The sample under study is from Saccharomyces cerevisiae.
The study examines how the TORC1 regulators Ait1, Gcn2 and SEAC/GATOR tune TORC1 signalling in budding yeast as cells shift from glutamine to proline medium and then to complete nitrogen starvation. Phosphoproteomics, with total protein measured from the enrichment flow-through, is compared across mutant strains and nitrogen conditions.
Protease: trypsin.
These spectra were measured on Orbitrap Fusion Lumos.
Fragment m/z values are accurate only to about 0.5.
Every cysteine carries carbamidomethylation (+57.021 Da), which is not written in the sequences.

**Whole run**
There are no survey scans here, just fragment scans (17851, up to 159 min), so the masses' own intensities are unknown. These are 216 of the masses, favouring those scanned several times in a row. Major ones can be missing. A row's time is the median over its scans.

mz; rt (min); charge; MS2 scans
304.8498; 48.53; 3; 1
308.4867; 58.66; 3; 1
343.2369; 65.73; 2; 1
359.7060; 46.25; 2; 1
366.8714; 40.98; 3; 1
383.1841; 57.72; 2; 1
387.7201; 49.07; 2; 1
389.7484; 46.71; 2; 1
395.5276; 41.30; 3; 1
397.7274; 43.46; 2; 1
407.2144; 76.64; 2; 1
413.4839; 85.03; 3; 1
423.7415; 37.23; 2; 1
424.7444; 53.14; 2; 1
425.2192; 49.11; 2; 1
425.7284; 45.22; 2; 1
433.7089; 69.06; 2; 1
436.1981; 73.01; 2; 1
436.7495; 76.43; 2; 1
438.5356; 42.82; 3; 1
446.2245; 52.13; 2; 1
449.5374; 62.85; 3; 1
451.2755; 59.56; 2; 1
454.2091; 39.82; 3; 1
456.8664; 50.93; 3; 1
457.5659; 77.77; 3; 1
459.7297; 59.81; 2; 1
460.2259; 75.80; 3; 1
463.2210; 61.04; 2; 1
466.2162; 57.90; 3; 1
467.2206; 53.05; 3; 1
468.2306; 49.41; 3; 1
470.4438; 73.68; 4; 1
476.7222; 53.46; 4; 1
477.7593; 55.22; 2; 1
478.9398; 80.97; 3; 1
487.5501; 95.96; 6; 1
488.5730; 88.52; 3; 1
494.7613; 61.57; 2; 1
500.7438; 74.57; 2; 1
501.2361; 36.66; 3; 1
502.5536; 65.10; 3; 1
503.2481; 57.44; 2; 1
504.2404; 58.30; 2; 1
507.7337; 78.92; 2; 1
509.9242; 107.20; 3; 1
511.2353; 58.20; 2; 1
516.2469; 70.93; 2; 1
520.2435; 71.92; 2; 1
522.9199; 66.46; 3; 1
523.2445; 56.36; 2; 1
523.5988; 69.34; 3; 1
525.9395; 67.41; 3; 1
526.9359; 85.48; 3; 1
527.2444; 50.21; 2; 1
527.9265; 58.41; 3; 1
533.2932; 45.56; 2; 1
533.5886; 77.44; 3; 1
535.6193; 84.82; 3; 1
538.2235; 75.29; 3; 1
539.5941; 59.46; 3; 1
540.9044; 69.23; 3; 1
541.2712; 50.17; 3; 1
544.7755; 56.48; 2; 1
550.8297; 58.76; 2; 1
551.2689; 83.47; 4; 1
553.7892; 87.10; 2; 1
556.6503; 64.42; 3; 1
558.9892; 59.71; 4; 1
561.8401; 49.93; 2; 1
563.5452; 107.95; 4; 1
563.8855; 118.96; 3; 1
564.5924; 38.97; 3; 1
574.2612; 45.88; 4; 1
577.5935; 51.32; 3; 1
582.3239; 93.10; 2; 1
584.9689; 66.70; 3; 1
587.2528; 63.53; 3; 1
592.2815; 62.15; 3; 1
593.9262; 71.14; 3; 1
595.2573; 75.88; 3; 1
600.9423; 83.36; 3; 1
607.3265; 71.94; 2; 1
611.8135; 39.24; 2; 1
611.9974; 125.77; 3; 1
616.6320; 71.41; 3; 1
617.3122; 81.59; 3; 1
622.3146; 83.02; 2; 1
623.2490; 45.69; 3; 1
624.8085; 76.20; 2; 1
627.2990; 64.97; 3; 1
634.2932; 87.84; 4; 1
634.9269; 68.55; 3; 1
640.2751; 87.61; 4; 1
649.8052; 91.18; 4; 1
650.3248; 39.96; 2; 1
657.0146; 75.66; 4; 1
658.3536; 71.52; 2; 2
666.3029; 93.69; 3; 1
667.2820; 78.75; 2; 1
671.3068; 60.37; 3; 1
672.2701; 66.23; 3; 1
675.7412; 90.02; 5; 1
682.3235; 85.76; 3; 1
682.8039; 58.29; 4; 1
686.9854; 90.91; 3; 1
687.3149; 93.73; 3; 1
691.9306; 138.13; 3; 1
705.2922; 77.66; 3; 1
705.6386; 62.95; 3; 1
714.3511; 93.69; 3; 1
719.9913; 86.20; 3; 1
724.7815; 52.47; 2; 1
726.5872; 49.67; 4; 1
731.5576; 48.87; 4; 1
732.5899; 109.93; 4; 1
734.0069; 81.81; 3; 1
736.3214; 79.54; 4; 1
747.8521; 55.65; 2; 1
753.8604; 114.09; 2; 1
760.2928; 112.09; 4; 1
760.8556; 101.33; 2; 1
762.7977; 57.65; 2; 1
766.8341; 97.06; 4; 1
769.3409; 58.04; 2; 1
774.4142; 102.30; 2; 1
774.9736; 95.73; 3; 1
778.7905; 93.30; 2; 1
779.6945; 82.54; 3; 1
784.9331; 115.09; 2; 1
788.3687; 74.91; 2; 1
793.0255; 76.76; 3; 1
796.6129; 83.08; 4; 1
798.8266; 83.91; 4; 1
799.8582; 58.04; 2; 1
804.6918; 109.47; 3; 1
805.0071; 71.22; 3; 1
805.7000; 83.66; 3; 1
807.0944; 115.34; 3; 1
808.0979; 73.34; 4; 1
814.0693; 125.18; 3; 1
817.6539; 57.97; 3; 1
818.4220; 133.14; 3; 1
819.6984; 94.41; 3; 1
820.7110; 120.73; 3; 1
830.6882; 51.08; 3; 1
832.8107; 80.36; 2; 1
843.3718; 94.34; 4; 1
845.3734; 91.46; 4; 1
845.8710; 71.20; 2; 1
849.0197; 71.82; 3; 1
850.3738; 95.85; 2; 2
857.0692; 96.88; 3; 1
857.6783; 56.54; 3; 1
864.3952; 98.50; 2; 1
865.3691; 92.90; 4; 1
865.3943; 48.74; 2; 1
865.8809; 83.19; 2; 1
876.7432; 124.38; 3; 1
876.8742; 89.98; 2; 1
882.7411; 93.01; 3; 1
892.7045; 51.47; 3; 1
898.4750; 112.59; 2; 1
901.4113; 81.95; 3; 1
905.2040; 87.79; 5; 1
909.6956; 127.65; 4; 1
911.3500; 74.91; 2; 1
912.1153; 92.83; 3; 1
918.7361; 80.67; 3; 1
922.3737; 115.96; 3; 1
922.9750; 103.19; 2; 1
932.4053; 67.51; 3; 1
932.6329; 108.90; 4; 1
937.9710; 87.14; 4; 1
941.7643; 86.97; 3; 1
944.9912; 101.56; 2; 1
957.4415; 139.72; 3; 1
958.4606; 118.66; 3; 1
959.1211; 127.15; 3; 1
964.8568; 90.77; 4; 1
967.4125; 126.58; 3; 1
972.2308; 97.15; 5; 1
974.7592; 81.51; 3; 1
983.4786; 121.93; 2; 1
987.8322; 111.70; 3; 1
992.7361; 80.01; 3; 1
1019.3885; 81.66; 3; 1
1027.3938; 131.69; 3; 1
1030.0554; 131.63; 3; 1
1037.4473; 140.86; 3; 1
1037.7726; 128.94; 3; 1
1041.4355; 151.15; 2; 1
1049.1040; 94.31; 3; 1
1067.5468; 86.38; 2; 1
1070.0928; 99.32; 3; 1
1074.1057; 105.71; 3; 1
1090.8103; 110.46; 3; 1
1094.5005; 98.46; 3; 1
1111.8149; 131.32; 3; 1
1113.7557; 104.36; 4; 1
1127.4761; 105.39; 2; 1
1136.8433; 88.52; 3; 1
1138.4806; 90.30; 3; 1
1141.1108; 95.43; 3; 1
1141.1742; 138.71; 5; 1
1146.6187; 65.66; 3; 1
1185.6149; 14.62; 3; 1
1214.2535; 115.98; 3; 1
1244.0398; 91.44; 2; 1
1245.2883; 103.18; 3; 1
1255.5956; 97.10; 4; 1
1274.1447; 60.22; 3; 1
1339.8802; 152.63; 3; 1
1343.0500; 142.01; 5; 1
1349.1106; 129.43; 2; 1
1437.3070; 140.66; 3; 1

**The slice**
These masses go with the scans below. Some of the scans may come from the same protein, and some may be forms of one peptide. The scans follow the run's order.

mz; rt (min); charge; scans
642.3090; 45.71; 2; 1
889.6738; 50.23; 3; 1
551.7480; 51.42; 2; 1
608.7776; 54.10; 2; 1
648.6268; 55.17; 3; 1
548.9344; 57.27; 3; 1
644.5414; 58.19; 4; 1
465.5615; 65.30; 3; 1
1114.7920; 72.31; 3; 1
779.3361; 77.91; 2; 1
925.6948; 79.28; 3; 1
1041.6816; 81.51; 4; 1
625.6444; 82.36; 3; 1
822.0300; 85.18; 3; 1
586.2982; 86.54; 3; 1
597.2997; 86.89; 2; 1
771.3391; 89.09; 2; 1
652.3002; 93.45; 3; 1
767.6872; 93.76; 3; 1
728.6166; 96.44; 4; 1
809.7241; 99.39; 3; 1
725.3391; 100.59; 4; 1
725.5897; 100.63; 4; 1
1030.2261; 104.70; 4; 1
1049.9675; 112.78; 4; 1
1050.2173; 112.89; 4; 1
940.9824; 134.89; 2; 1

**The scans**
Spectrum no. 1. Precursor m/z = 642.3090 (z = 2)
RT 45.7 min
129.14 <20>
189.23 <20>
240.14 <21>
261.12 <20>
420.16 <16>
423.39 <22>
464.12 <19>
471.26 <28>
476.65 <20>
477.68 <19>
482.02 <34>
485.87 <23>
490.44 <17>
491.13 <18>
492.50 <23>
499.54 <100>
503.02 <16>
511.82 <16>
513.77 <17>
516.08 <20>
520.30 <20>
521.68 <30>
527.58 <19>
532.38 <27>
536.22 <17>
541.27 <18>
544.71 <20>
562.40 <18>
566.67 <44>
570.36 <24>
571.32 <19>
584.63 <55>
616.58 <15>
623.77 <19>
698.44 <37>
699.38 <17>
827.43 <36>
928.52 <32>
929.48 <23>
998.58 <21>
Annotation:
m/z 261.12: y(2)
m/z 471.26: y(4)
m/z 698.44: y(6)
m/z 827.43: y(7)
m/z 928.52: y(8)
m/z 129.14: y(1)-H2O
m/z 499.54: y(9)-H3PO4^2
m/z 520.30: b(10)-H3PO4^2
m/z 699.38: y(6) iso1
m/z 929.48: y(8) iso1
What it could be: {"STS[+79.9663]TEARPLNK": "about even, 45%", "STST[+79.9663]EARPLNK": "about even, 40%", "S[+79.9663]TSTEARPLNK": "less likely, 10%"}
From: Protein BNI1 (BNI1, P41832)

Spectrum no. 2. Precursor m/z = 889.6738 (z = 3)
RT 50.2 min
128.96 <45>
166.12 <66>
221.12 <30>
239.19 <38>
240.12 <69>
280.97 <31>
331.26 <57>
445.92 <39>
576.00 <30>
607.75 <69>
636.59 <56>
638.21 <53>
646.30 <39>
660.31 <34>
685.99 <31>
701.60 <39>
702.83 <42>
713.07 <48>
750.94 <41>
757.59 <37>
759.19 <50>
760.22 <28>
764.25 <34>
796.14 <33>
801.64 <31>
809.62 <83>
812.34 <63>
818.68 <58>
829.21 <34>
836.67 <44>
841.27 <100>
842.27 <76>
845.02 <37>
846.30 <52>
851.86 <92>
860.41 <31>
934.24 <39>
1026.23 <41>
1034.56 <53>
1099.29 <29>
Annotation:
m/z 331.26: y(2)
m/z 646.30: y(5)
m/z 660.31: y(11)^2
m/z 860.41: y(15)^2
What it could be: {"QKENS[+79.9663]NS[+79.9663]PSSEGNEEDEAEDRR": "more likely than not, 70%", "QKENS[+79.9663]NSPSS[+79.9663]EGNEEDEAEDRR": "less likely, 10%"}
From: Protein BNI1 (BNI1, P41832), if the peptide is right

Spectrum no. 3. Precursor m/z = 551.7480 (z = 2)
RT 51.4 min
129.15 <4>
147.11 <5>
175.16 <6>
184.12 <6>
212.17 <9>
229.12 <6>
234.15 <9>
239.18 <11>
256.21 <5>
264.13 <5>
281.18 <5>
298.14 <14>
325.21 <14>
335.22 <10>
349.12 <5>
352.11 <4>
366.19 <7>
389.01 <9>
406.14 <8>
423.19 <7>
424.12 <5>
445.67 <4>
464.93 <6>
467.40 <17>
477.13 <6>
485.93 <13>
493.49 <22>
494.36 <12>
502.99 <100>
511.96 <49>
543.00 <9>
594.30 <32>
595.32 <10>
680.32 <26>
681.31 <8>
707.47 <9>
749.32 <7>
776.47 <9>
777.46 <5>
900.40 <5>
Annotation:
m/z 147.11: y(1)
m/z 234.15: y(2)
m/z 335.22: y(3)
m/z 406.14: y(4)
m/z 594.30: y(6)
m/z 707.47: y(7)
m/z 229.12: b(2)
m/z 129.15: y(1)-H2O
m/z 776.47: y(8)-H3PO4
m/z 389.01: y(8)-H3PO4^2
m/z 445.67: y(9)-H3PO4^2
m/z 485.93: y(9)-H2O^2
m/z 212.17: b(2)-NH3
m/z 298.14: b(3)-H3PO4
m/z 680.32: b(6)-NH3
m/z 502.99: precursor-H3PO4^2
m/z 543.00: precursor-H2O^2
m/z 595.32: y(6) iso1
m/z 681.31: b(6)-NH3 iso1
m/z 777.46: y(8)-H3PO4 iso1
What it could be: {"NNS[+79.9663]ITSATSK": "almost certain, 98%"}
From: Eisosome protein 1 (EIS1, Q05050)

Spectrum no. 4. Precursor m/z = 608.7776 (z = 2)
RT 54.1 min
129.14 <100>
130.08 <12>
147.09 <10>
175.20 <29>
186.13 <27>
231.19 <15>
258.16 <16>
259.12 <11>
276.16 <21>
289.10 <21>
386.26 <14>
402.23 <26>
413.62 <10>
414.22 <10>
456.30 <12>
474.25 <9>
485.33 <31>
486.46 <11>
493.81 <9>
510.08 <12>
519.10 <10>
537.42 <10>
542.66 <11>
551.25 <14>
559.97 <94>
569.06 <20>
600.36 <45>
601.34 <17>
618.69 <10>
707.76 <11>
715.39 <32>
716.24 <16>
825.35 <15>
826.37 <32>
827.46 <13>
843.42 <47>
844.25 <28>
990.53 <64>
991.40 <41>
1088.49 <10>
Annotation:
m/z 175.20: y(1)
m/z 289.10: y(2)
m/z 402.23: y(3)
m/z 1088.49: y(8)
m/z 276.16: b(2)
m/z 519.10: b(4)
m/z 485.33: y(4)-H3PO4
m/z 715.39: y(6)-H3PO4
m/z 843.42: y(7)-H3PO4
m/z 990.53: y(8)-H3PO4
m/z 258.16: b(2)-H2O
m/z 386.26: b(3)-H2O
m/z 559.97: precursor-H3PO4^2
m/z 486.46: y(4)-H3PO4 iso1
m/z 716.24: y(6)-H3PO4 iso1
m/z 844.25: y(7)-H3PO4 iso1
m/z 991.40: y(8)-H3PO4 iso1
What it could be: {"KFQDDT[+79.9663]LNR": "almost certain, 99%"}
From: Spindle pole component 29 (SPC29, P33419)

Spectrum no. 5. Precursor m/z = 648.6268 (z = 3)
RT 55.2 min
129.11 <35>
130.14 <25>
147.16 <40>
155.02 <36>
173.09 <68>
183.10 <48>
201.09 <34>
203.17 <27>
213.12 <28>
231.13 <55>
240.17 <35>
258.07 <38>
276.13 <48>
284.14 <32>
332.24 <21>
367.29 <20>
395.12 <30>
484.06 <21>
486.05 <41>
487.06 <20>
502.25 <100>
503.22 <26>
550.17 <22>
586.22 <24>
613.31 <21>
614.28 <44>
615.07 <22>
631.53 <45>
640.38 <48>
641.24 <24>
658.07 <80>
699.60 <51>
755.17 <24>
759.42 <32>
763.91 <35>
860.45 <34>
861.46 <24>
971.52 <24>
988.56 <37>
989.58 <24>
Annotation:
m/z 147.16: y(1)
m/z 276.13: y(2)
m/z 203.17: y(3)^2
m/z 502.25: y(4)
m/z 759.42: y(6)
m/z 860.45: y(7)
m/z 988.56: y(8)
m/z 201.09: b(2)
m/z 129.11: y(1)-H2O
m/z 613.31: y(5)-H2O
m/z 971.52: y(8)-NH3
m/z 183.10: b(2)-H2O
m/z 284.14: b(3)-H2O
m/z 173.09: a(2)
m/z 614.28: y(11)-H3PO4^2 or y(5)-NH3
m/z 503.22: y(4) iso1
m/z 989.58: y(8) iso1
What it could be: {"EATETSS[+79.9663]AVQTKEPEEK": "more likely than not, 75%", "EATETS[+79.9663]SAVQTKEPEEK": "less likely, 20%"}
From: Eisosome protein 1 (EIS1, Q05050)

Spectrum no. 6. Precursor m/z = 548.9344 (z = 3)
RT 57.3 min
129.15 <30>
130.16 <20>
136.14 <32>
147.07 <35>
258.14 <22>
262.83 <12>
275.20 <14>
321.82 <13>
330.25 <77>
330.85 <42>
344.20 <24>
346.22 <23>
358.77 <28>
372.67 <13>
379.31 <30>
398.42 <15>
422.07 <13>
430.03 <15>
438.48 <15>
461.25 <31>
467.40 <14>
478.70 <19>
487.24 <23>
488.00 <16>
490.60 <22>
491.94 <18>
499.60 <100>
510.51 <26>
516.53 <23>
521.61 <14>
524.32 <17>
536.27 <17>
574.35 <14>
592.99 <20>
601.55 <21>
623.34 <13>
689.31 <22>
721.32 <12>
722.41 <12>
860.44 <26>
Annotation:
m/z 147.07: y(1)
m/z 275.20: y(2)
m/z 346.22: y(3)
m/z 461.25: y(4)
m/z 574.35: y(5)
m/z 689.31: y(6)
m/z 860.44: y(8)
m/z 398.42: b(3)
m/z 478.70: b(8)^2
m/z 536.27: b(9)^2
m/z 592.99: b(10)^2
m/z 258.14: y(2)-NH3
m/z 467.40: b(4)-H3PO4
m/z 524.32: b(5)-H3PO4
m/z 262.83: b(5)-H3PO4^2
m/z 344.20: b(6)-H3PO4^2
m/z 372.67: b(7)-H3PO4^2
m/z 487.24: b(9)-H3PO4^2
m/z 601.55: b(11)-H3PO4^2
m/z 129.15: a(1) or y(1)-H2O
m/z 516.53: precursor-H3PO4^3
m/z 136.14: imm Y
What it could be: {"RKIS[+79.9663]GYGNDLDAQK": "almost certain, 99%"}
From: Eisosome protein 1 (EIS1, Q05050)

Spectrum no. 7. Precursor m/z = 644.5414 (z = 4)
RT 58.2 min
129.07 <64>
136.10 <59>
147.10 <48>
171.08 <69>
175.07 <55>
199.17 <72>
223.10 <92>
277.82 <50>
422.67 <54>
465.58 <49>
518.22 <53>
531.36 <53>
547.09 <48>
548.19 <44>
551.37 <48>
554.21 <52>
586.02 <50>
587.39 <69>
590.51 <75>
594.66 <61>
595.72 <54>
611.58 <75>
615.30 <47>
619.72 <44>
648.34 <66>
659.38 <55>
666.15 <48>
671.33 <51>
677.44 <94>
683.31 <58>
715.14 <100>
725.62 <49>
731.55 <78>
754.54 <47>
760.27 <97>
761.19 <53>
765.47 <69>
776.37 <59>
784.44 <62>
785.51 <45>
Annotation:
m/z 175.07: y(1)
m/z 554.21: y(4)
m/z 683.31: y(5)
m/z 784.44: y(6)
m/z 199.17: b(2)
m/z 171.08: a(2)
m/z 136.10: imm Y
What it could be: {"TPSYSTSSHTIAS[+79.9663]GGNYTEHNKR": "more likely than not, 65%", "TPSYSTSSHT[+79.9663]IASGGNYTEHNKR": "less likely, 5%"}
From: Vacuolar zinc transporter COT1 (COT1, P32798), if the peptide is right

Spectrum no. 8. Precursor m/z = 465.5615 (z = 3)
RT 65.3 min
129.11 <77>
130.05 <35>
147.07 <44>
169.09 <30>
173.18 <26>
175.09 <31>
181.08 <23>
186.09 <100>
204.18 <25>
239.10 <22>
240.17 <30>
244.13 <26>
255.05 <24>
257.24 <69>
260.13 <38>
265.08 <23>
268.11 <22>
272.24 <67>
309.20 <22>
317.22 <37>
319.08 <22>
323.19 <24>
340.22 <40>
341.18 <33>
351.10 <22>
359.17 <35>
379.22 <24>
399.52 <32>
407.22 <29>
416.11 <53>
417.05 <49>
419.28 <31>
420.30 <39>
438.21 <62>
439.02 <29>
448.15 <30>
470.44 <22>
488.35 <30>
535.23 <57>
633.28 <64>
Annotation:
m/z 147.07: y(1)
m/z 260.13: y(2)
m/z 488.35: y(4)
m/z 309.20: y(5)^2
m/z 257.24: b(2)
m/z 438.21: b(3)
m/z 535.23: b(4)
m/z 268.11: b(4)^2
m/z 239.10: b(2)-H2O
m/z 340.22: b(3)-H3PO4
m/z 129.11: y(1)-H2O or b(2)^2
m/z 470.44: y(8)-H2O^2 or y(4)-H2O
What it could be: {"KQT[+79.9663]PENEDLLK": "almost certain, 99%"}
From: Protein MLP1 (MLP1, Q02455)

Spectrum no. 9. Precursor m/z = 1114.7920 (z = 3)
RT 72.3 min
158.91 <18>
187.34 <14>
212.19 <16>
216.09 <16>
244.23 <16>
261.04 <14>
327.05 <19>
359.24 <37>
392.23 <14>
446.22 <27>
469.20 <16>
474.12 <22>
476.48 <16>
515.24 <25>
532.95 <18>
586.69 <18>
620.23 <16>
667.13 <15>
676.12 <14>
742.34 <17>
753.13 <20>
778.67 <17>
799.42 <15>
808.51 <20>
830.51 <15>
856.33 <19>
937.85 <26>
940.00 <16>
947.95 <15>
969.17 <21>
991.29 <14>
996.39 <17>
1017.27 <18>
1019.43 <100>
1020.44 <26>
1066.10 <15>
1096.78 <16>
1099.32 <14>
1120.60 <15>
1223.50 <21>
Annotation:
m/z 359.24: y(3)
m/z 446.22: y(4)
m/z 620.23: y(6)
m/z 808.51: y(8)
m/z 1019.43: y(10)
m/z 1120.60: y(11)
m/z 676.12: y(13)^2
m/z 515.24: y(5)-H2O
m/z 1020.44: y(10) iso1
What it could be: {"DANDNDTNENDDENISTNETTPNSTSSSPDK at M+1": "highly likely, 90%"}
From: Membrane-anchored lipid-binding protein LAM5 (LAM5, P43560)

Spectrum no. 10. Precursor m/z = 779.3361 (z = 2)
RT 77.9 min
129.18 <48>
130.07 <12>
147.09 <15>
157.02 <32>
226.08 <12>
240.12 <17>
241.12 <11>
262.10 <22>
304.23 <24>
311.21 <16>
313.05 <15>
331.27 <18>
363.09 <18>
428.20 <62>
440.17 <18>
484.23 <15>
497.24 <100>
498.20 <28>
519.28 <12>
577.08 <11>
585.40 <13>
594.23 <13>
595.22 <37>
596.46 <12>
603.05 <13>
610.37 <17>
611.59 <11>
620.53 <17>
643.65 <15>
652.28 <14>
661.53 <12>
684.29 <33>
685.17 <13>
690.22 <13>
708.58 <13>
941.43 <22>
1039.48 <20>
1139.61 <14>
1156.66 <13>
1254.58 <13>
Annotation:
m/z 147.09: y(1)
m/z 331.27: y(3)
m/z 498.20: y(4)
m/z 595.22: y(5)
m/z 1039.48: y(9)
m/z 1254.58: y(11)
m/z 157.02: b(2)
m/z 304.23: b(3)
m/z 519.28: b(5)
m/z 497.24: y(5)-H3PO4
m/z 610.37: y(6)-H3PO4
m/z 690.22: y(6)-H2O
m/z 428.20: y(8)-H3PO4^2
m/z 941.43: y(9)-H3PO4
m/z 1156.66: y(11)-H3PO4
m/z 652.28: y(12)-H3PO4^2
m/z 129.18: a(2)
What it could be: {"GVM[+15.9949]NTSEDLPS[+79.9663]PSK": "almost certain, 98%"}
From: Protein BNI1 (BNI1, P41832)

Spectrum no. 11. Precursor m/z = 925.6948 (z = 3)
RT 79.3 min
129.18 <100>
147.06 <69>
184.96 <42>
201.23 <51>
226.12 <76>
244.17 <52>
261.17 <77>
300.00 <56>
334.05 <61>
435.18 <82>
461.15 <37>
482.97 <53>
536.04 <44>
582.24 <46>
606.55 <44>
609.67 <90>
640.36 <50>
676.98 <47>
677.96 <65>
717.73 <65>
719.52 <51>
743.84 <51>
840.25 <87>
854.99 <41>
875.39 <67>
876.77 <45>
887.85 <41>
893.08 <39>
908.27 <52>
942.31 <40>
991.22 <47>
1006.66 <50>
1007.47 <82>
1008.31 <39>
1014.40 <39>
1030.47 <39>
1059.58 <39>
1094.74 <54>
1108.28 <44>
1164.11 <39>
Annotation:
m/z 147.06: y(1)
m/z 261.17: y(2)
m/z 461.15: y(4)
m/z 1007.47: y(10)
m/z 1108.28: y(20)^2
m/z 1014.40: b(17)^2
m/z 129.18: y(1)-H2O
m/z 334.05: b(3)-H3PO4
m/z 840.25: b(7)-H3PO4
m/z 893.08: precursor-H3PO4^3
m/z 1008.31: y(10) iso1
What it could be: {"S[+79.9663]YTEFDDNEDDDNKGDSASETVNK": "about even, 55%", "SYT[+79.9663]EFDDNEDDDNKGDSASETVNK": "less likely, 20%", "SYTEFDDNEDDDNKGDS[+79.9663]ASETVNK": "less likely, 5%"}
From: Protein ZDS1 (ZDS1, P50111)

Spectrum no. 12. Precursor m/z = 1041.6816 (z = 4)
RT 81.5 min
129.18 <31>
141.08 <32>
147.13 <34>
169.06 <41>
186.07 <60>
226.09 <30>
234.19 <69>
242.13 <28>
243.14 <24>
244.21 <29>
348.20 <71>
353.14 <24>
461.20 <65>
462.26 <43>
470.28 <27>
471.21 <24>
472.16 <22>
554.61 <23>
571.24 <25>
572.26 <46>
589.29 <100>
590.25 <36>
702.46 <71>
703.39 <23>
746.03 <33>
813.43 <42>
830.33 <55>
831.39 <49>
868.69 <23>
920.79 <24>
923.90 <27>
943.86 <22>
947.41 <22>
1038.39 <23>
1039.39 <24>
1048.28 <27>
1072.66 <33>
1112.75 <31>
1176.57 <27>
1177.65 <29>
Annotation:
m/z 147.13: y(1)
m/z 234.19: y(2)
m/z 348.20: y(3)
m/z 461.20: y(4)
m/z 589.29: y(5)
m/z 702.46: y(6)
m/z 830.33: y(7)
m/z 1072.66: y(9)
m/z 186.07: b(2)
m/z 1048.28: b(19)^2
m/z 1176.57: b(21)^2
m/z 868.69: b(23)^3
m/z 129.18: y(1)-H2O
m/z 571.24: y(5)-H2O
m/z 813.43: y(7)-NH3
m/z 169.06: b(2)-NH3
m/z 1039.39: b(19)-NH3^2 or b(19)-H2O^2
m/z 590.25: y(5) iso1
m/z 703.39: y(6) iso1
What it could be: {"ANSDTSDGTSTFRDHDEEEQEAT[+79.9663]DEDENQQIQLNSK": "less likely, 20%", "ANSDTSDGTS[+79.9663]TFRDHDEEEQEATDEDENQQIQLNSK": "less likely, 15%", "ANSDTS[+79.9663]DGTSTFRDHDEEEQEATDEDENQQIQLNSK": "less likely, 10%", "ANSDTSDGT[+79.9663]STFRDHDEEEQEATDEDENQQIQLNSK": "less likely, 10%"}
From: Vacuolar protein sorting-associated protein 30 (VPS30, Q02948), if the peptide is right

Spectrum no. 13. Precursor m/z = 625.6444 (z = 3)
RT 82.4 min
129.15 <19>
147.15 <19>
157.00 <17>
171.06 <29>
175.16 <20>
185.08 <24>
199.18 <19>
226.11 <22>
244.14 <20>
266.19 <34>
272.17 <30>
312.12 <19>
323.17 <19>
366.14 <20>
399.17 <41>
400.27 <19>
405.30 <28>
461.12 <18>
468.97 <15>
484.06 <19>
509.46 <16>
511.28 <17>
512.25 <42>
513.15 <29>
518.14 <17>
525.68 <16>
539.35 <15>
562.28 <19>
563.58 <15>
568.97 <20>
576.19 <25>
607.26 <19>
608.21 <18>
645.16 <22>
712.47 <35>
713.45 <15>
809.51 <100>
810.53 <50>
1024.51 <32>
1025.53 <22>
Annotation:
m/z 175.16: y(1)
m/z 312.12: y(2)
m/z 399.17: y(3)
m/z 512.25: y(4)
m/z 712.47: y(6)
m/z 809.51: y(7)
m/z 405.30: y(7)^2
m/z 1024.51: y(9)
m/z 562.28: y(10)^2
m/z 171.06: b(2)-H2O
m/z 272.17: b(3)-H2O
m/z 713.45: y(6) iso1
m/z 810.53: y(7) iso1
m/z 1025.53: y(9) iso1
What it could be: {"STTPTS[+79.9663]PVSQPSIISHR": "about even, 50%", "STT[+79.9663]PTSPVSQPSIISHR": "less likely, 15%", "ST[+79.9663]TPTSPVSQPSIISHR": "less likely, 15%", "S[+79.9663]TTPTSPVSQPSIISHR": "less likely, 15%"}
From: Membrane-anchored lipid-binding protein LAM5 (LAM5, P43560)

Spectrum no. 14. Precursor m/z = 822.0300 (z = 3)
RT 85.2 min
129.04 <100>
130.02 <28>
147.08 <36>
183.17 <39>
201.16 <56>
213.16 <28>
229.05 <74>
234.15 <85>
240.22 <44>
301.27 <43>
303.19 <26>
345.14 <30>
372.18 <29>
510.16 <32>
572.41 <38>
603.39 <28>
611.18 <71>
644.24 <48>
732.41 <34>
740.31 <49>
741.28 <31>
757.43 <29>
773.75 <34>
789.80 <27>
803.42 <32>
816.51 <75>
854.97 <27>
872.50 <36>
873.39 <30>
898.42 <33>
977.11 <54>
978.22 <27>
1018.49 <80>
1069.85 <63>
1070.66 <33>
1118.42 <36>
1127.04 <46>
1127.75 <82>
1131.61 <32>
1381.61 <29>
Annotation:
m/z 147.08: y(1)
m/z 234.15: y(2)
m/z 510.16: y(4)
m/z 611.18: y(5)
m/z 740.31: y(6)
m/z 1118.42: y(19)^2
m/z 229.05: b(2)
m/z 872.50: b(8)
m/z 129.04: y(1)-H2O
m/z 345.14: y(3)-H2O
m/z 1381.61: y(12)-H3PO4
m/z 977.11: y(17)-H3PO4^2
m/z 1127.04: y(20)-H3PO4^2
m/z 201.16: a(2)
m/z 741.28: y(6) iso1
What it could be: {"IDGQSAYHIDS[+79.9663]AEEKETFESK": "highly likely, 90%", "IDGQSAYHIDSAEEKET[+79.9663]FESK": "less likely, 5%"}
From: Protein IBD2 (IBD2, P53892)

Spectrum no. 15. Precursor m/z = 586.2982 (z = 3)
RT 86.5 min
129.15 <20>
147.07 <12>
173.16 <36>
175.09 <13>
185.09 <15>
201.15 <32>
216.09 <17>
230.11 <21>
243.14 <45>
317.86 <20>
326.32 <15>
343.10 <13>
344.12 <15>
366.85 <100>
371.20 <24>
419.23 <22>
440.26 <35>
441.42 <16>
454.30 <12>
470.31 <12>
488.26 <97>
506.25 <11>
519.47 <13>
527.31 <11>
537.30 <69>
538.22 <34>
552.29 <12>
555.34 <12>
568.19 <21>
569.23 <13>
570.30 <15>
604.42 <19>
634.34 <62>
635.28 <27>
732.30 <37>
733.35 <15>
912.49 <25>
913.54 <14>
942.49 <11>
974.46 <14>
Annotation:
m/z 175.09: y(1)
m/z 371.20: y(3)
m/z 538.22: y(4)
m/z 635.28: y(5)
m/z 732.30: y(6)
m/z 366.85: y(6)^2
m/z 230.11: b(2)
m/z 343.10: b(3)
m/z 568.19: b(5)
m/z 912.49: b(8)
m/z 440.26: y(4)-H3PO4
m/z 537.30: y(5)-H3PO4
m/z 634.34: y(6)-H3PO4
m/z 317.86: y(6)-H3PO4^2
m/z 454.30: b(4)-NH3
m/z 733.35: y(6) iso1
m/z 913.54: b(8) iso1
What it could be: {"DNLKPTENLPPS[+79.9663]PVR": "almost certain, 99%"}
From: CDC5 pindle pole body anchor protein 1 (CSA1, Q06616)

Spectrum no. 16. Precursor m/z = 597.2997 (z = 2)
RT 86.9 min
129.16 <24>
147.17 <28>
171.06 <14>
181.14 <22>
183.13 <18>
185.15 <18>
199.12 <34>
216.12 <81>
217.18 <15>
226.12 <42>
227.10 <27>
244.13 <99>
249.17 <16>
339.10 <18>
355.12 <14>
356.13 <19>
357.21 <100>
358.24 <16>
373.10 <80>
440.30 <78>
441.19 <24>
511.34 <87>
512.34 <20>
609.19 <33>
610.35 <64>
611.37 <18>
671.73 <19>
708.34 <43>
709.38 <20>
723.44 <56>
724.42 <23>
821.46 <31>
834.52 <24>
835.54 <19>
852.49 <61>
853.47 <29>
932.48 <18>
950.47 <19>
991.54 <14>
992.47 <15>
Annotation:
m/z 147.17: y(1)
m/z 357.21: y(3)
m/z 609.19: y(5)
m/z 708.34: y(6)
m/z 821.46: y(7)
m/z 950.47: y(8)
m/z 244.13: b(2)
m/z 373.10: b(3)
m/z 129.16: y(1)-H2O
m/z 440.30: y(4)-H3PO4
m/z 511.34: y(5)-H3PO4
m/z 610.35: y(6)-H3PO4
m/z 723.44: y(7)-H3PO4
m/z 852.49: y(8)-H3PO4
m/z 932.48: y(8)-H2O
m/z 226.12: b(2)-H2O
m/z 355.12: b(3)-H2O
m/z 356.13: b(3)-NH3
m/z 216.12: a(2)
m/z 358.24: y(3) iso1
m/z 441.19: y(4)-H3PO4 iso1
m/z 512.34: y(5)-H3PO4 iso1
m/z 611.37: y(6)-H3PO4 iso1
m/z 709.38: y(6) iso1
m/z 724.42: y(7)-H3PO4 iso1
m/z 853.47: y(8)-H3PO4 iso1
What it could be: {"NEEIVAT[+79.9663]PIK": "almost certain, 99%"}
From: Zinc-regulated transporter 2 (ZRT2, Q12436)

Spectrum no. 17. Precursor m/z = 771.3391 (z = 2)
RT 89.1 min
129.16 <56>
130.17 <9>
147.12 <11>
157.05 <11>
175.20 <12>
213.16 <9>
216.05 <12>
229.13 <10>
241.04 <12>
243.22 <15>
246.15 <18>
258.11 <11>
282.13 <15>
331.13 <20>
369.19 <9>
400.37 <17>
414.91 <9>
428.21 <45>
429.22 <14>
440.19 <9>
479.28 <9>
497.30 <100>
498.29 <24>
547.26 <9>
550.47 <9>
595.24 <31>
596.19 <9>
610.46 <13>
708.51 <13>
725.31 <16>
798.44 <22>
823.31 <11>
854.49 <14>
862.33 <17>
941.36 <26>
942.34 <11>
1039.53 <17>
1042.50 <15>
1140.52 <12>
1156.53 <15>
Against scan 10, the neutral mass is about 15.99 Da lighter. Recurring here: scan 10's b(2), y(1), y(3), y(4), y(5) and y(9).
Annotation:
m/z 147.12: y(1)
m/z 331.13: y(3)
m/z 498.29: y(4)
m/z 595.24: y(5)
m/z 708.51: y(6)
m/z 823.31: y(7)
m/z 1039.53: y(9)
m/z 1140.52: y(10)
m/z 157.05: b(2)
m/z 400.37: y(4)-H3PO4
m/z 497.30: y(5)-H3PO4
m/z 610.46: y(6)-H3PO4
m/z 854.49: y(8)-H3PO4
m/z 428.21: y(8)-H3PO4^2
m/z 1042.50: y(10)-H3PO4
m/z 1156.53: y(11)-H3PO4
m/z 129.16: a(2)
m/z 596.19: y(5) iso1
What it could be: {"GVMNTSEDLPS[+79.9663]PSK": "almost certain, 98%"}
From: Protein BNI1 (BNI1, P41832)

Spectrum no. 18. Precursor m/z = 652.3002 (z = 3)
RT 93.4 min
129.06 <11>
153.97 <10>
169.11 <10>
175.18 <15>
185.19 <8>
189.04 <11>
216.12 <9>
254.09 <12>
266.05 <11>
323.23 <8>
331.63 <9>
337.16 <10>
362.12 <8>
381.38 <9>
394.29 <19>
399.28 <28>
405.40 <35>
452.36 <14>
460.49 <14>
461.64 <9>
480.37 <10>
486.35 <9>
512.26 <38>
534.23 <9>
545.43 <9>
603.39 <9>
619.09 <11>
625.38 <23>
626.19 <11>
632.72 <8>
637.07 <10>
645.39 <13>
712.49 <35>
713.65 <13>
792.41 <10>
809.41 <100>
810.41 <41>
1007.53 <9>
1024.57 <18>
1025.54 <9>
Annotation:
m/z 175.18: y(1)
m/z 399.28: y(3)
m/z 512.26: y(4)
m/z 625.38: y(5)
m/z 712.49: y(6)
m/z 809.41: y(7)
m/z 405.40: y(7)^2
m/z 1024.57: y(9)
m/z 189.04: b(2)
m/z 792.41: y(7)-NH3
m/z 645.39: y(12)-H3PO4^2
m/z 626.19: y(5) iso1
m/z 713.65: y(6) iso1
m/z 810.41: y(7) iso1
m/z 1025.54: y(9) iso1
What it could be: {"STT[+79.9663]PTS[+79.9663]PVSQPSIISHR": "more likely than not, 75%", "STTPT[+79.9663]S[+79.9663]PVSQPSIISHR": "less likely, 15%"}
From: Membrane-anchored lipid-binding protein LAM5 (LAM5, P43560)

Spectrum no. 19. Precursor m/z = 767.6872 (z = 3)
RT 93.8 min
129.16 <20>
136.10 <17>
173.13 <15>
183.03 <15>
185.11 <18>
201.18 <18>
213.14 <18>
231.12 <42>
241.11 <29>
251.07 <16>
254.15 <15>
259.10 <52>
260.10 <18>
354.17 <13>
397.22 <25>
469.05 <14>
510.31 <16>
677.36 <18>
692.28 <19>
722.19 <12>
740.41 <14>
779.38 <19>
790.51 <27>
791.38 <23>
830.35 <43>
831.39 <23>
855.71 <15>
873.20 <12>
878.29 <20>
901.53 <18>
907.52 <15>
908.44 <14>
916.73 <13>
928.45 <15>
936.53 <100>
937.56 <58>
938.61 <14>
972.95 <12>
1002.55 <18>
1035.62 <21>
Annotation:
m/z 397.22: y(3)
m/z 510.31: y(4)
m/z 740.41: y(6)
m/z 936.53: y(8)
m/z 469.05: y(8)^2
m/z 1035.62: y(9)
m/z 878.29: y(15)^2
m/z 259.10: b(2)
m/z 129.16: y(1)-H2O
m/z 873.20: y(16)-H3PO4^2
m/z 241.11: b(2)-H2O
m/z 354.17: b(3)-H2O
m/z 231.12: a(2)
m/z 937.56: y(8) iso1
What it could be: {"EEISSS[+79.9663]DDDAHVPVTEIHLK": "about even, 55%", "EEISS[+79.9663]SDDDAHVPVTEIHLK": "less likely, 25%", "EEIS[+79.9663]SSDDDAHVPVTEIHLK": "less likely, 15%"}
From: CTP-dependent diacylglycerol kinase 1 (DGK1, Q12382)

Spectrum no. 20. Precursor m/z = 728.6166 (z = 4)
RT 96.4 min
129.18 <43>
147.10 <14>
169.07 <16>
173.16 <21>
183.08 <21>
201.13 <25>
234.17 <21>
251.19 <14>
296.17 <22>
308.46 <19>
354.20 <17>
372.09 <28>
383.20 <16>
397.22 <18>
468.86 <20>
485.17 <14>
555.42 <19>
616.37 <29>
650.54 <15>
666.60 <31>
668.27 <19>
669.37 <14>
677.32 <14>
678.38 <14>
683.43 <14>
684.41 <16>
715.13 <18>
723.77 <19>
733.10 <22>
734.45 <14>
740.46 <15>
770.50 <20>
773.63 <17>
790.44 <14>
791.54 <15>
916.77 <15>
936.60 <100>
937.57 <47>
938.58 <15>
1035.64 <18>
Annotation:
m/z 147.10: y(1)
m/z 397.22: y(3)
m/z 740.46: y(6)
m/z 936.60: y(8)
m/z 468.86: y(8)^2
m/z 1035.64: y(9)
m/z 201.13: b(2)
m/z 129.18: y(1)-H2O
m/z 183.08: b(2)-H2O
m/z 296.17: b(3)-H2O
m/z 173.16: a(2)
m/z 937.57: y(8) iso1
What it could be: {"VTIPAKEEISSS[+79.9663]DDDAHVPVTEIHLK at M+1": "less likely, 30%", "VTIPAKEEISS[+79.9663]SDDDAHVPVTEIHLK at M+1": "less likely, 30%", "VTIPAKEEIS[+79.9663]SSDDDAHVPVTEIHLK at M+1": "less likely, 25%"}
From: CTP-dependent diacylglycerol kinase 1 (DGK1, Q12382)

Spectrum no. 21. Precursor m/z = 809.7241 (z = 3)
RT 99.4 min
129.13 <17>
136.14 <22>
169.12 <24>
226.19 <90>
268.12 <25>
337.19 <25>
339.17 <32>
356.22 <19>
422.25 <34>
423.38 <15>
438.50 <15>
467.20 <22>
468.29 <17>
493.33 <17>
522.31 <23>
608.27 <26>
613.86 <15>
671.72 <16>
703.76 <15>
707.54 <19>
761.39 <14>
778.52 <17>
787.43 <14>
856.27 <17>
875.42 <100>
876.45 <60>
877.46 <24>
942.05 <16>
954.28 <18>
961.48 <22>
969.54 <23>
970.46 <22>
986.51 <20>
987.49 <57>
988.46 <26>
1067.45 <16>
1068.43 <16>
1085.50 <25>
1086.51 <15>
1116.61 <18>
Annotation:
m/z 422.25: y(4)
m/z 608.27: y(6)
m/z 707.54: y(7)
m/z 778.52: y(8)
m/z 875.42: y(9)
m/z 438.50: y(9)^2
m/z 1116.61: y(11)
m/z 671.72: y(13)^2
m/z 1085.50: b(9)
m/z 129.13: y(1)-H2O
m/z 761.39: y(8)-NH3
m/z 986.51: y(10)-NH3
m/z 613.86: y(12)-H2O^2
m/z 787.43: b(7)-H3PO4
m/z 987.49: b(9)-H3PO4
m/z 1067.45: b(9)-H2O
m/z 954.28: b(8)-H2O or b(18)-H3PO4^2
m/z 876.45: y(9) iso1
m/z 988.46: b(9)-H3PO4 iso1
m/z 1086.51: b(9) iso1
What it could be: {"KEES[+79.9663]DSESLPQLQPAVSVSSTK at M+1": "about even, 40%", "KEESDS[+79.9663]ESLPQLQPAVSVSSTK at M+1": "about even, 40%", "KEESDSES[+79.9663]LPQLQPAVSVSSTK at M+1": "less likely, 10%"}
From: Protein ZDS1 (ZDS1, P50111)

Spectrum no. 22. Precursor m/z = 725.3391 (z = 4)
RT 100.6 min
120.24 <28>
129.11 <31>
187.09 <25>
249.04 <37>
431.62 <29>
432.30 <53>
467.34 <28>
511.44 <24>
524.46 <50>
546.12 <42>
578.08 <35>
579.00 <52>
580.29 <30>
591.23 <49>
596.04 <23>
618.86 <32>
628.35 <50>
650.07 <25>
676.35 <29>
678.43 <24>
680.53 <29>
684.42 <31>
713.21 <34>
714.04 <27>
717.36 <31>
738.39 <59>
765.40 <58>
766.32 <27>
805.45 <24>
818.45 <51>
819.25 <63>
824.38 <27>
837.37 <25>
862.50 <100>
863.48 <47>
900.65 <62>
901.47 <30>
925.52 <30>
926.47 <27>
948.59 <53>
Annotation:
m/z 591.23: y(5)
m/z 678.43: y(6)
m/z 765.40: y(7)
m/z 862.50: y(8)
m/z 431.62: y(8)^2
m/z 467.34: y(9)^2
m/z 579.00: b(11)^2
m/z 628.35: b(12)^2
m/z 819.25: b(15)^2
m/z 713.21: b(14)-H3PO4^2
m/z 187.09: a(2)
m/z 805.45: a(8) or b(24)-H3PO4^3
m/z 120.24: imm F
m/z 766.32: y(7) iso1
m/z 863.48: y(8) iso1
What it could be: {"TLGHDHGDHGEVTS[+79.9663]IDVDAPSSGFVIR": "about even, 55%", "TLGHDHGDHGEVT[+79.9663]SIDVDAPSSGFVIR": "less likely, 25%", "T[+79.9663]LGHDHGDHGEVTSIDVDAPSSGFVIR": "less likely, 10%"}
From: Zinc-regulated transporter 2 (ZRT2, Q12436)

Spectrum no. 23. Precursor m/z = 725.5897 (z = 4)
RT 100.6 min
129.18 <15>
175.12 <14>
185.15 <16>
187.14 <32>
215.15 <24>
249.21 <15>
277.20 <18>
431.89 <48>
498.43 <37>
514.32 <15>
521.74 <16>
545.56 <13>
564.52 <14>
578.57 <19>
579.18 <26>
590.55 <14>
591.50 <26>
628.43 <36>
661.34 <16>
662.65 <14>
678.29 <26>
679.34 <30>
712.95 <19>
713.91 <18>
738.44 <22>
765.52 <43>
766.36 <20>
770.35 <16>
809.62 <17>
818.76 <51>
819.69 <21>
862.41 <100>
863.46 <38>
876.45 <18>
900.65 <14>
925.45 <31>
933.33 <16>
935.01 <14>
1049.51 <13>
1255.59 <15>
Annotation:
m/z 175.12: y(1)
m/z 591.50: y(5)
m/z 678.29: y(6)
m/z 765.52: y(7)
m/z 862.41: y(8)
m/z 431.89: y(8)^2
m/z 215.15: b(2)
m/z 661.34: b(6)
m/z 514.32: b(10)^2
m/z 1255.59: b(12)
m/z 628.43: b(12)^2
m/z 818.76: b(15)^2
m/z 187.14: a(2)
m/z 770.35: b(22)^3 or b(15)-H3PO4^2
m/z 933.33: y(26)^3 or y(9)
m/z 766.36: y(7) iso1
m/z 863.46: y(8) iso1
What it could be: {"TLGHDHGDHGEVTS[+79.9663]IDVDAPSSGFVIR at M+1": "about even, 60%", "TLGHDHGDHGEVT[+79.9663]SIDVDAPSSGFVIR at M+1": "less likely, 35%"}
From: Zinc-regulated transporter 2 (ZRT2, Q12436)

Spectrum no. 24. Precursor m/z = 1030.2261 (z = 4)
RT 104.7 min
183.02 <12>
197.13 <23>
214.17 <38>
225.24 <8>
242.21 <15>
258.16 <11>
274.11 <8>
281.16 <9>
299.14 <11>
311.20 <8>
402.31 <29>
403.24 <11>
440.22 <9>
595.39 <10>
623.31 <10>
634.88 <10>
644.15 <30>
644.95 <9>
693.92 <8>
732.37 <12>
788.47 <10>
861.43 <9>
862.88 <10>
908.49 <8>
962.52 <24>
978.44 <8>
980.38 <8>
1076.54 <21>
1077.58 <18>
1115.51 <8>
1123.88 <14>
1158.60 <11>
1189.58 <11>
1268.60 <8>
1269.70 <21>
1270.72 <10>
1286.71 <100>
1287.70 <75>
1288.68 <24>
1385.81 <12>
Annotation:
m/z 402.31: y(3)
m/z 732.37: y(6)
m/z 861.43: y(7)
m/z 962.52: y(8)
m/z 1076.54: y(9)
m/z 1189.58: y(10)
m/z 595.39: y(10)^2
m/z 1286.71: y(11)
m/z 644.15: y(11)^2
m/z 1385.81: y(12)
m/z 242.21: b(2)
m/z 299.14: b(3)
m/z 1268.60: y(11)-H2O
m/z 1269.70: y(11)-NH3
m/z 225.24: b(2)-NH3
m/z 281.16: b(3)-H2O
m/z 623.31: b(6)-NH3
m/z 214.17: a(2)
m/z 403.24: y(3) iso1
m/z 1077.58: y(9) iso1
m/z 1270.72: y(11)-NH3 iso1
m/z 1287.70: y(11) iso1
What it could be: {"QLGPPFEHASNNDNAGDTEAES[+79.9663]LQEVPLNTETNDVRK at M+1": "more likely than not, 65%", "QLGPPFEHAS[+79.9663]NNDNAGDTEAESLQEVPLNTETNDVRK at M+1": "less likely, 10%", "QLGPPFEHASNNDNAGDT[+79.9663]EAESLQEVPLNTETNDVRK at M+1": "less likely, 10%"}
From: Membrane-anchored lipid-binding protein LAM5 (LAM5, P43560)

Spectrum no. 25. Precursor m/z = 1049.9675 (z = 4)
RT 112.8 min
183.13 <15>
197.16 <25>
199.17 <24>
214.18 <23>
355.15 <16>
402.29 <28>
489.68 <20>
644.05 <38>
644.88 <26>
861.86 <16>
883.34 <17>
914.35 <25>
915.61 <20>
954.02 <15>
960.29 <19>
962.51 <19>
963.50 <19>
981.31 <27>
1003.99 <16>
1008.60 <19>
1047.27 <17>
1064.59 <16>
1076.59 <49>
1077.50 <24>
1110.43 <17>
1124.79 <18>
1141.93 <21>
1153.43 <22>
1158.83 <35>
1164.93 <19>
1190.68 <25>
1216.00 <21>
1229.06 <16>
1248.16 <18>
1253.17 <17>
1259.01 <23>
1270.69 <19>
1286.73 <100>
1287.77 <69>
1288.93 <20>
Annotation:
m/z 402.29: y(3)
m/z 962.51: y(8)
m/z 1076.59: y(9)
m/z 1286.73: y(11)
m/z 644.05: y(11)^2
m/z 1064.59: b(20)-H2O^2
m/z 1229.06: b(23)-H3PO4^2
m/z 214.18: a(2)
m/z 1077.50: y(9) iso1
m/z 1287.77: y(11) iso1
What it could be: {"QLGPPFEHAS[+79.9663]NNDNAGDTEAES[+79.9663]LQEVPLNTETNDVRK": "about even, 45%", "QLGPPFEHASNNDNAGDT[+79.9663]EAES[+79.9663]LQEVPLNTETNDVRK": "less likely, 35%", "QLGPPFEHAS[+79.9663]NNDNAGDT[+79.9663]EAESLQEVPLNTETNDVRK": "less likely, 10%"}
From: Membrane-anchored lipid-binding protein LAM5 (LAM5, P43560)

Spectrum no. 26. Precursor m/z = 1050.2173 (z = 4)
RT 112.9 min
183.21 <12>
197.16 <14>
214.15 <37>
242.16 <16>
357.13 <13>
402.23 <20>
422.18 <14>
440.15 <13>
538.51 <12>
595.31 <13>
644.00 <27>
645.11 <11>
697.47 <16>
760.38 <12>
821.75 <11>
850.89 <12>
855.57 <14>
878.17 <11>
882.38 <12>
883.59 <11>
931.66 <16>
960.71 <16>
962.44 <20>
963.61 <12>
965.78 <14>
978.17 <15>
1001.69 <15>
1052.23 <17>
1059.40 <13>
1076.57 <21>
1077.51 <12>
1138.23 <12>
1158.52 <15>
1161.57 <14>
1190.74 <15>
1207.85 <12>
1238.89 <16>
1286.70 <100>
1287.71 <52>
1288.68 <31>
Annotation:
m/z 402.23: y(3)
m/z 962.44: y(8)
m/z 1076.57: y(9)
m/z 595.31: y(10)^2
m/z 1286.70: y(11)
m/z 644.00: y(11)^2
m/z 242.16: b(2)
m/z 1138.23: b(21)^2
m/z 214.15: a(2)
m/z 963.61: y(8) iso1
m/z 1077.51: y(9) iso1
m/z 1287.71: y(11) iso1
What it could be: {"QLGPPFEHAS[+79.9663]NNDNAGDTEAES[+79.9663]LQEVPLNTETNDVRK at M+1": "about even, 45%", "QLGPPFEHASNNDNAGDT[+79.9663]EAES[+79.9663]LQEVPLNTETNDVRK at M+1": "less likely, 30%", "QLGPPFEHAS[+79.9663]NNDNAGDT[+79.9663]EAESLQEVPLNTETNDVRK at M+1": "less likely, 10%"}
From: Membrane-anchored lipid-binding protein LAM5 (LAM5, P43560)

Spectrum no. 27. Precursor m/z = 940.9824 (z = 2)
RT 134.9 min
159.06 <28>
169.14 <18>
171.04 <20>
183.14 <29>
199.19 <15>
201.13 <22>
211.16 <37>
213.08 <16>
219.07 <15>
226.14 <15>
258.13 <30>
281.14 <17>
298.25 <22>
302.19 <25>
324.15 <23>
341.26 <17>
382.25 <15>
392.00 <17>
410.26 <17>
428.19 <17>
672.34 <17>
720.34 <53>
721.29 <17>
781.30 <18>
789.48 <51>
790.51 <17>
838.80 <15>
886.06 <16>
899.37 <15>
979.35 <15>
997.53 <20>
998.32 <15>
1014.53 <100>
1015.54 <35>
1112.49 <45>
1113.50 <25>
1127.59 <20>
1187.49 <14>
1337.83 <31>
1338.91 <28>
Annotation:
m/z 720.34: y(6)
m/z 1112.49: y(9)
m/z 159.06: b(2)
m/z 258.13: b(3)
m/z 789.48: y(7)-H3PO4
m/z 1014.53: y(9)-H3PO4
m/z 1127.59: y(10)-H3PO4
m/z 1337.83: y(12)-H3PO4
m/z 341.26: b(4)-H2O
m/z 428.19: b(5)-H2O
m/z 721.29: y(6) iso1
m/z 790.51: y(7)-H3PO4 iso1
m/z 1113.50: y(9) iso1
m/z 1338.91: y(12)-H3PO4 iso1
What it could be: {"SAVTSPLLPQS[+79.9663]PSLFEK": "highly likely, 95%"}
From: Protein BNI1 (BNI1, P41832)

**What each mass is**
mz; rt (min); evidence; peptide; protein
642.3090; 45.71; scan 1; STS[+79.9663]TEARPLNK (site uncertain); BNI1
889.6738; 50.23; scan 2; QKENS[+79.9663]NS[+79.9663]PSSEGNEEDEAEDRR (uncertain); BNI1, if the peptide is right
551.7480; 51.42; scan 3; NNS[+79.9663]ITSATSK; EIS1
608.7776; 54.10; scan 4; KFQDDT[+79.9663]LNR; SPC29
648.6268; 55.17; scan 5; EATETSS[+79.9663]AVQTKEPEEK (site uncertain); EIS1
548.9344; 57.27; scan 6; RKIS[+79.9663]GYGNDLDAQK; EIS1
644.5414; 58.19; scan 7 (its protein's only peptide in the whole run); TPSYSTSSHTIAS[+79.9663]GGNYTEHNKR (uncertain); COT1, if the peptide is right (rests on one peptide)
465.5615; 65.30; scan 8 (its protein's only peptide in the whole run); KQT[+79.9663]PENEDLLK; MLP1 (rests on one peptide)
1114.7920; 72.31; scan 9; DANDNDTNENDDENISTNETTPNSTSSSPDK at M+1; LAM5
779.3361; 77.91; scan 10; GVM[+15.9949]NTSEDLPS[+79.9663]PSK; BNI1
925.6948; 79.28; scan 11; S[+79.9663]YTEFDDNEDDDNKGDSASETVNK (site uncertain); ZDS1
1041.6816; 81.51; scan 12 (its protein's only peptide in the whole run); ANSDTSDGTSTFRDHDEEEQEAT[+79.9663]DEDENQQIQLNSK (only a guess); VPS30, if the peptide is right (rests on one peptide)
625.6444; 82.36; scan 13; STTPTS[+79.9663]PVSQPSIISHR (site uncertain); LAM5
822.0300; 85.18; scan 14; IDGQSAYHIDS[+79.9663]AEEKETFESK (site uncertain); IBD2
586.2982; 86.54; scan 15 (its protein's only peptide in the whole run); DNLKPTENLPPS[+79.9663]PVR; CSA1 (rests on one peptide)
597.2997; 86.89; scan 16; NEEIVAT[+79.9663]PIK; ZRT2
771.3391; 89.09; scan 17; GVMNTSEDLPS[+79.9663]PSK; BNI1
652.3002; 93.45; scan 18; STT[+79.9663]PTS[+79.9663]PVSQPSIISHR (site uncertain); LAM5
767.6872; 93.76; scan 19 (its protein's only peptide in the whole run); EEISSS[+79.9663]DDDAHVPVTEIHLK (site uncertain); DGK1 (rests on one peptide)
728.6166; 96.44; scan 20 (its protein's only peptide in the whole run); VTIPAKEEISSS[+79.9663]DDDAHVPVTEIHLK at M+1 (site uncertain); DGK1 (rests on one peptide)
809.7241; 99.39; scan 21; KEES[+79.9663]DSESLPQLQPAVSVSSTK at M+1 (site uncertain); ZDS1
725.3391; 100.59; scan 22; TLGHDHGDHGEVTS[+79.9663]IDVDAPSSGFVIR (site uncertain); ZRT2
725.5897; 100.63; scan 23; TLGHDHGDHGEVTS[+79.9663]IDVDAPSSGFVIR at M+1 (site uncertain); ZRT2
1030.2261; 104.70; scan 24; QLGPPFEHASNNDNAGDTEAES[+79.9663]LQEVPLNTETNDVRK at M+1 (site uncertain); LAM5
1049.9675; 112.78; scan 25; QLGPPFEHAS[+79.9663]NNDNAGDTEAES[+79.9663]LQEVPLNTETNDVRK (site uncertain); LAM5
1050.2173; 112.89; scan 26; QLGPPFEHAS[+79.9663]NNDNAGDTEAES[+79.9663]LQEVPLNTETNDVRK at M+1 (site uncertain); LAM5
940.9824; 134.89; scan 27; SAVTSPLLPQS[+79.9663]PSLFEK; BNI1

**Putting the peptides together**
- Scans 1, 10, 17 and 27: 3 peptides of Protein BNI1 (BNI1, P41832). These scans cover residues 77-87, 1334-1350 and 1879-1892 of its 1953 residues. Scan 2 may belong here too.
- Scans 3, 5 and 6: 3 peptides of Eisosome protein 1 (EIS1, Q05050). These scans cover residues 128-137, 581-594 and 757-773 of its 843 residues.
- Scans 9, 13, 18, 24, 25 and 26: 3 peptides of Membrane-anchored lipid-binding protein LAM5 (LAM5, P43560). These scans cover residues 22-58, 108-124 and 344-374 of its 674 residues.
- Scans 11 and 21: 2 peptides of Protein ZDS1 (ZDS1, P50111). These scans cover residues 240-263 and 688-709 of its 915 residues.
- Scans 16, 22 and 23: 2 peptides of Zinc-regulated transporter 2 (ZRT2, Q12436). These scans cover residues 128-154 and 182-191 of its 422 residues.
- Scans 19 and 20: 2 peptides of CTP-dependent diacylglycerol kinase 1 (DGK1, Q12382). These scans cover residues 35-60 of its 290 residues.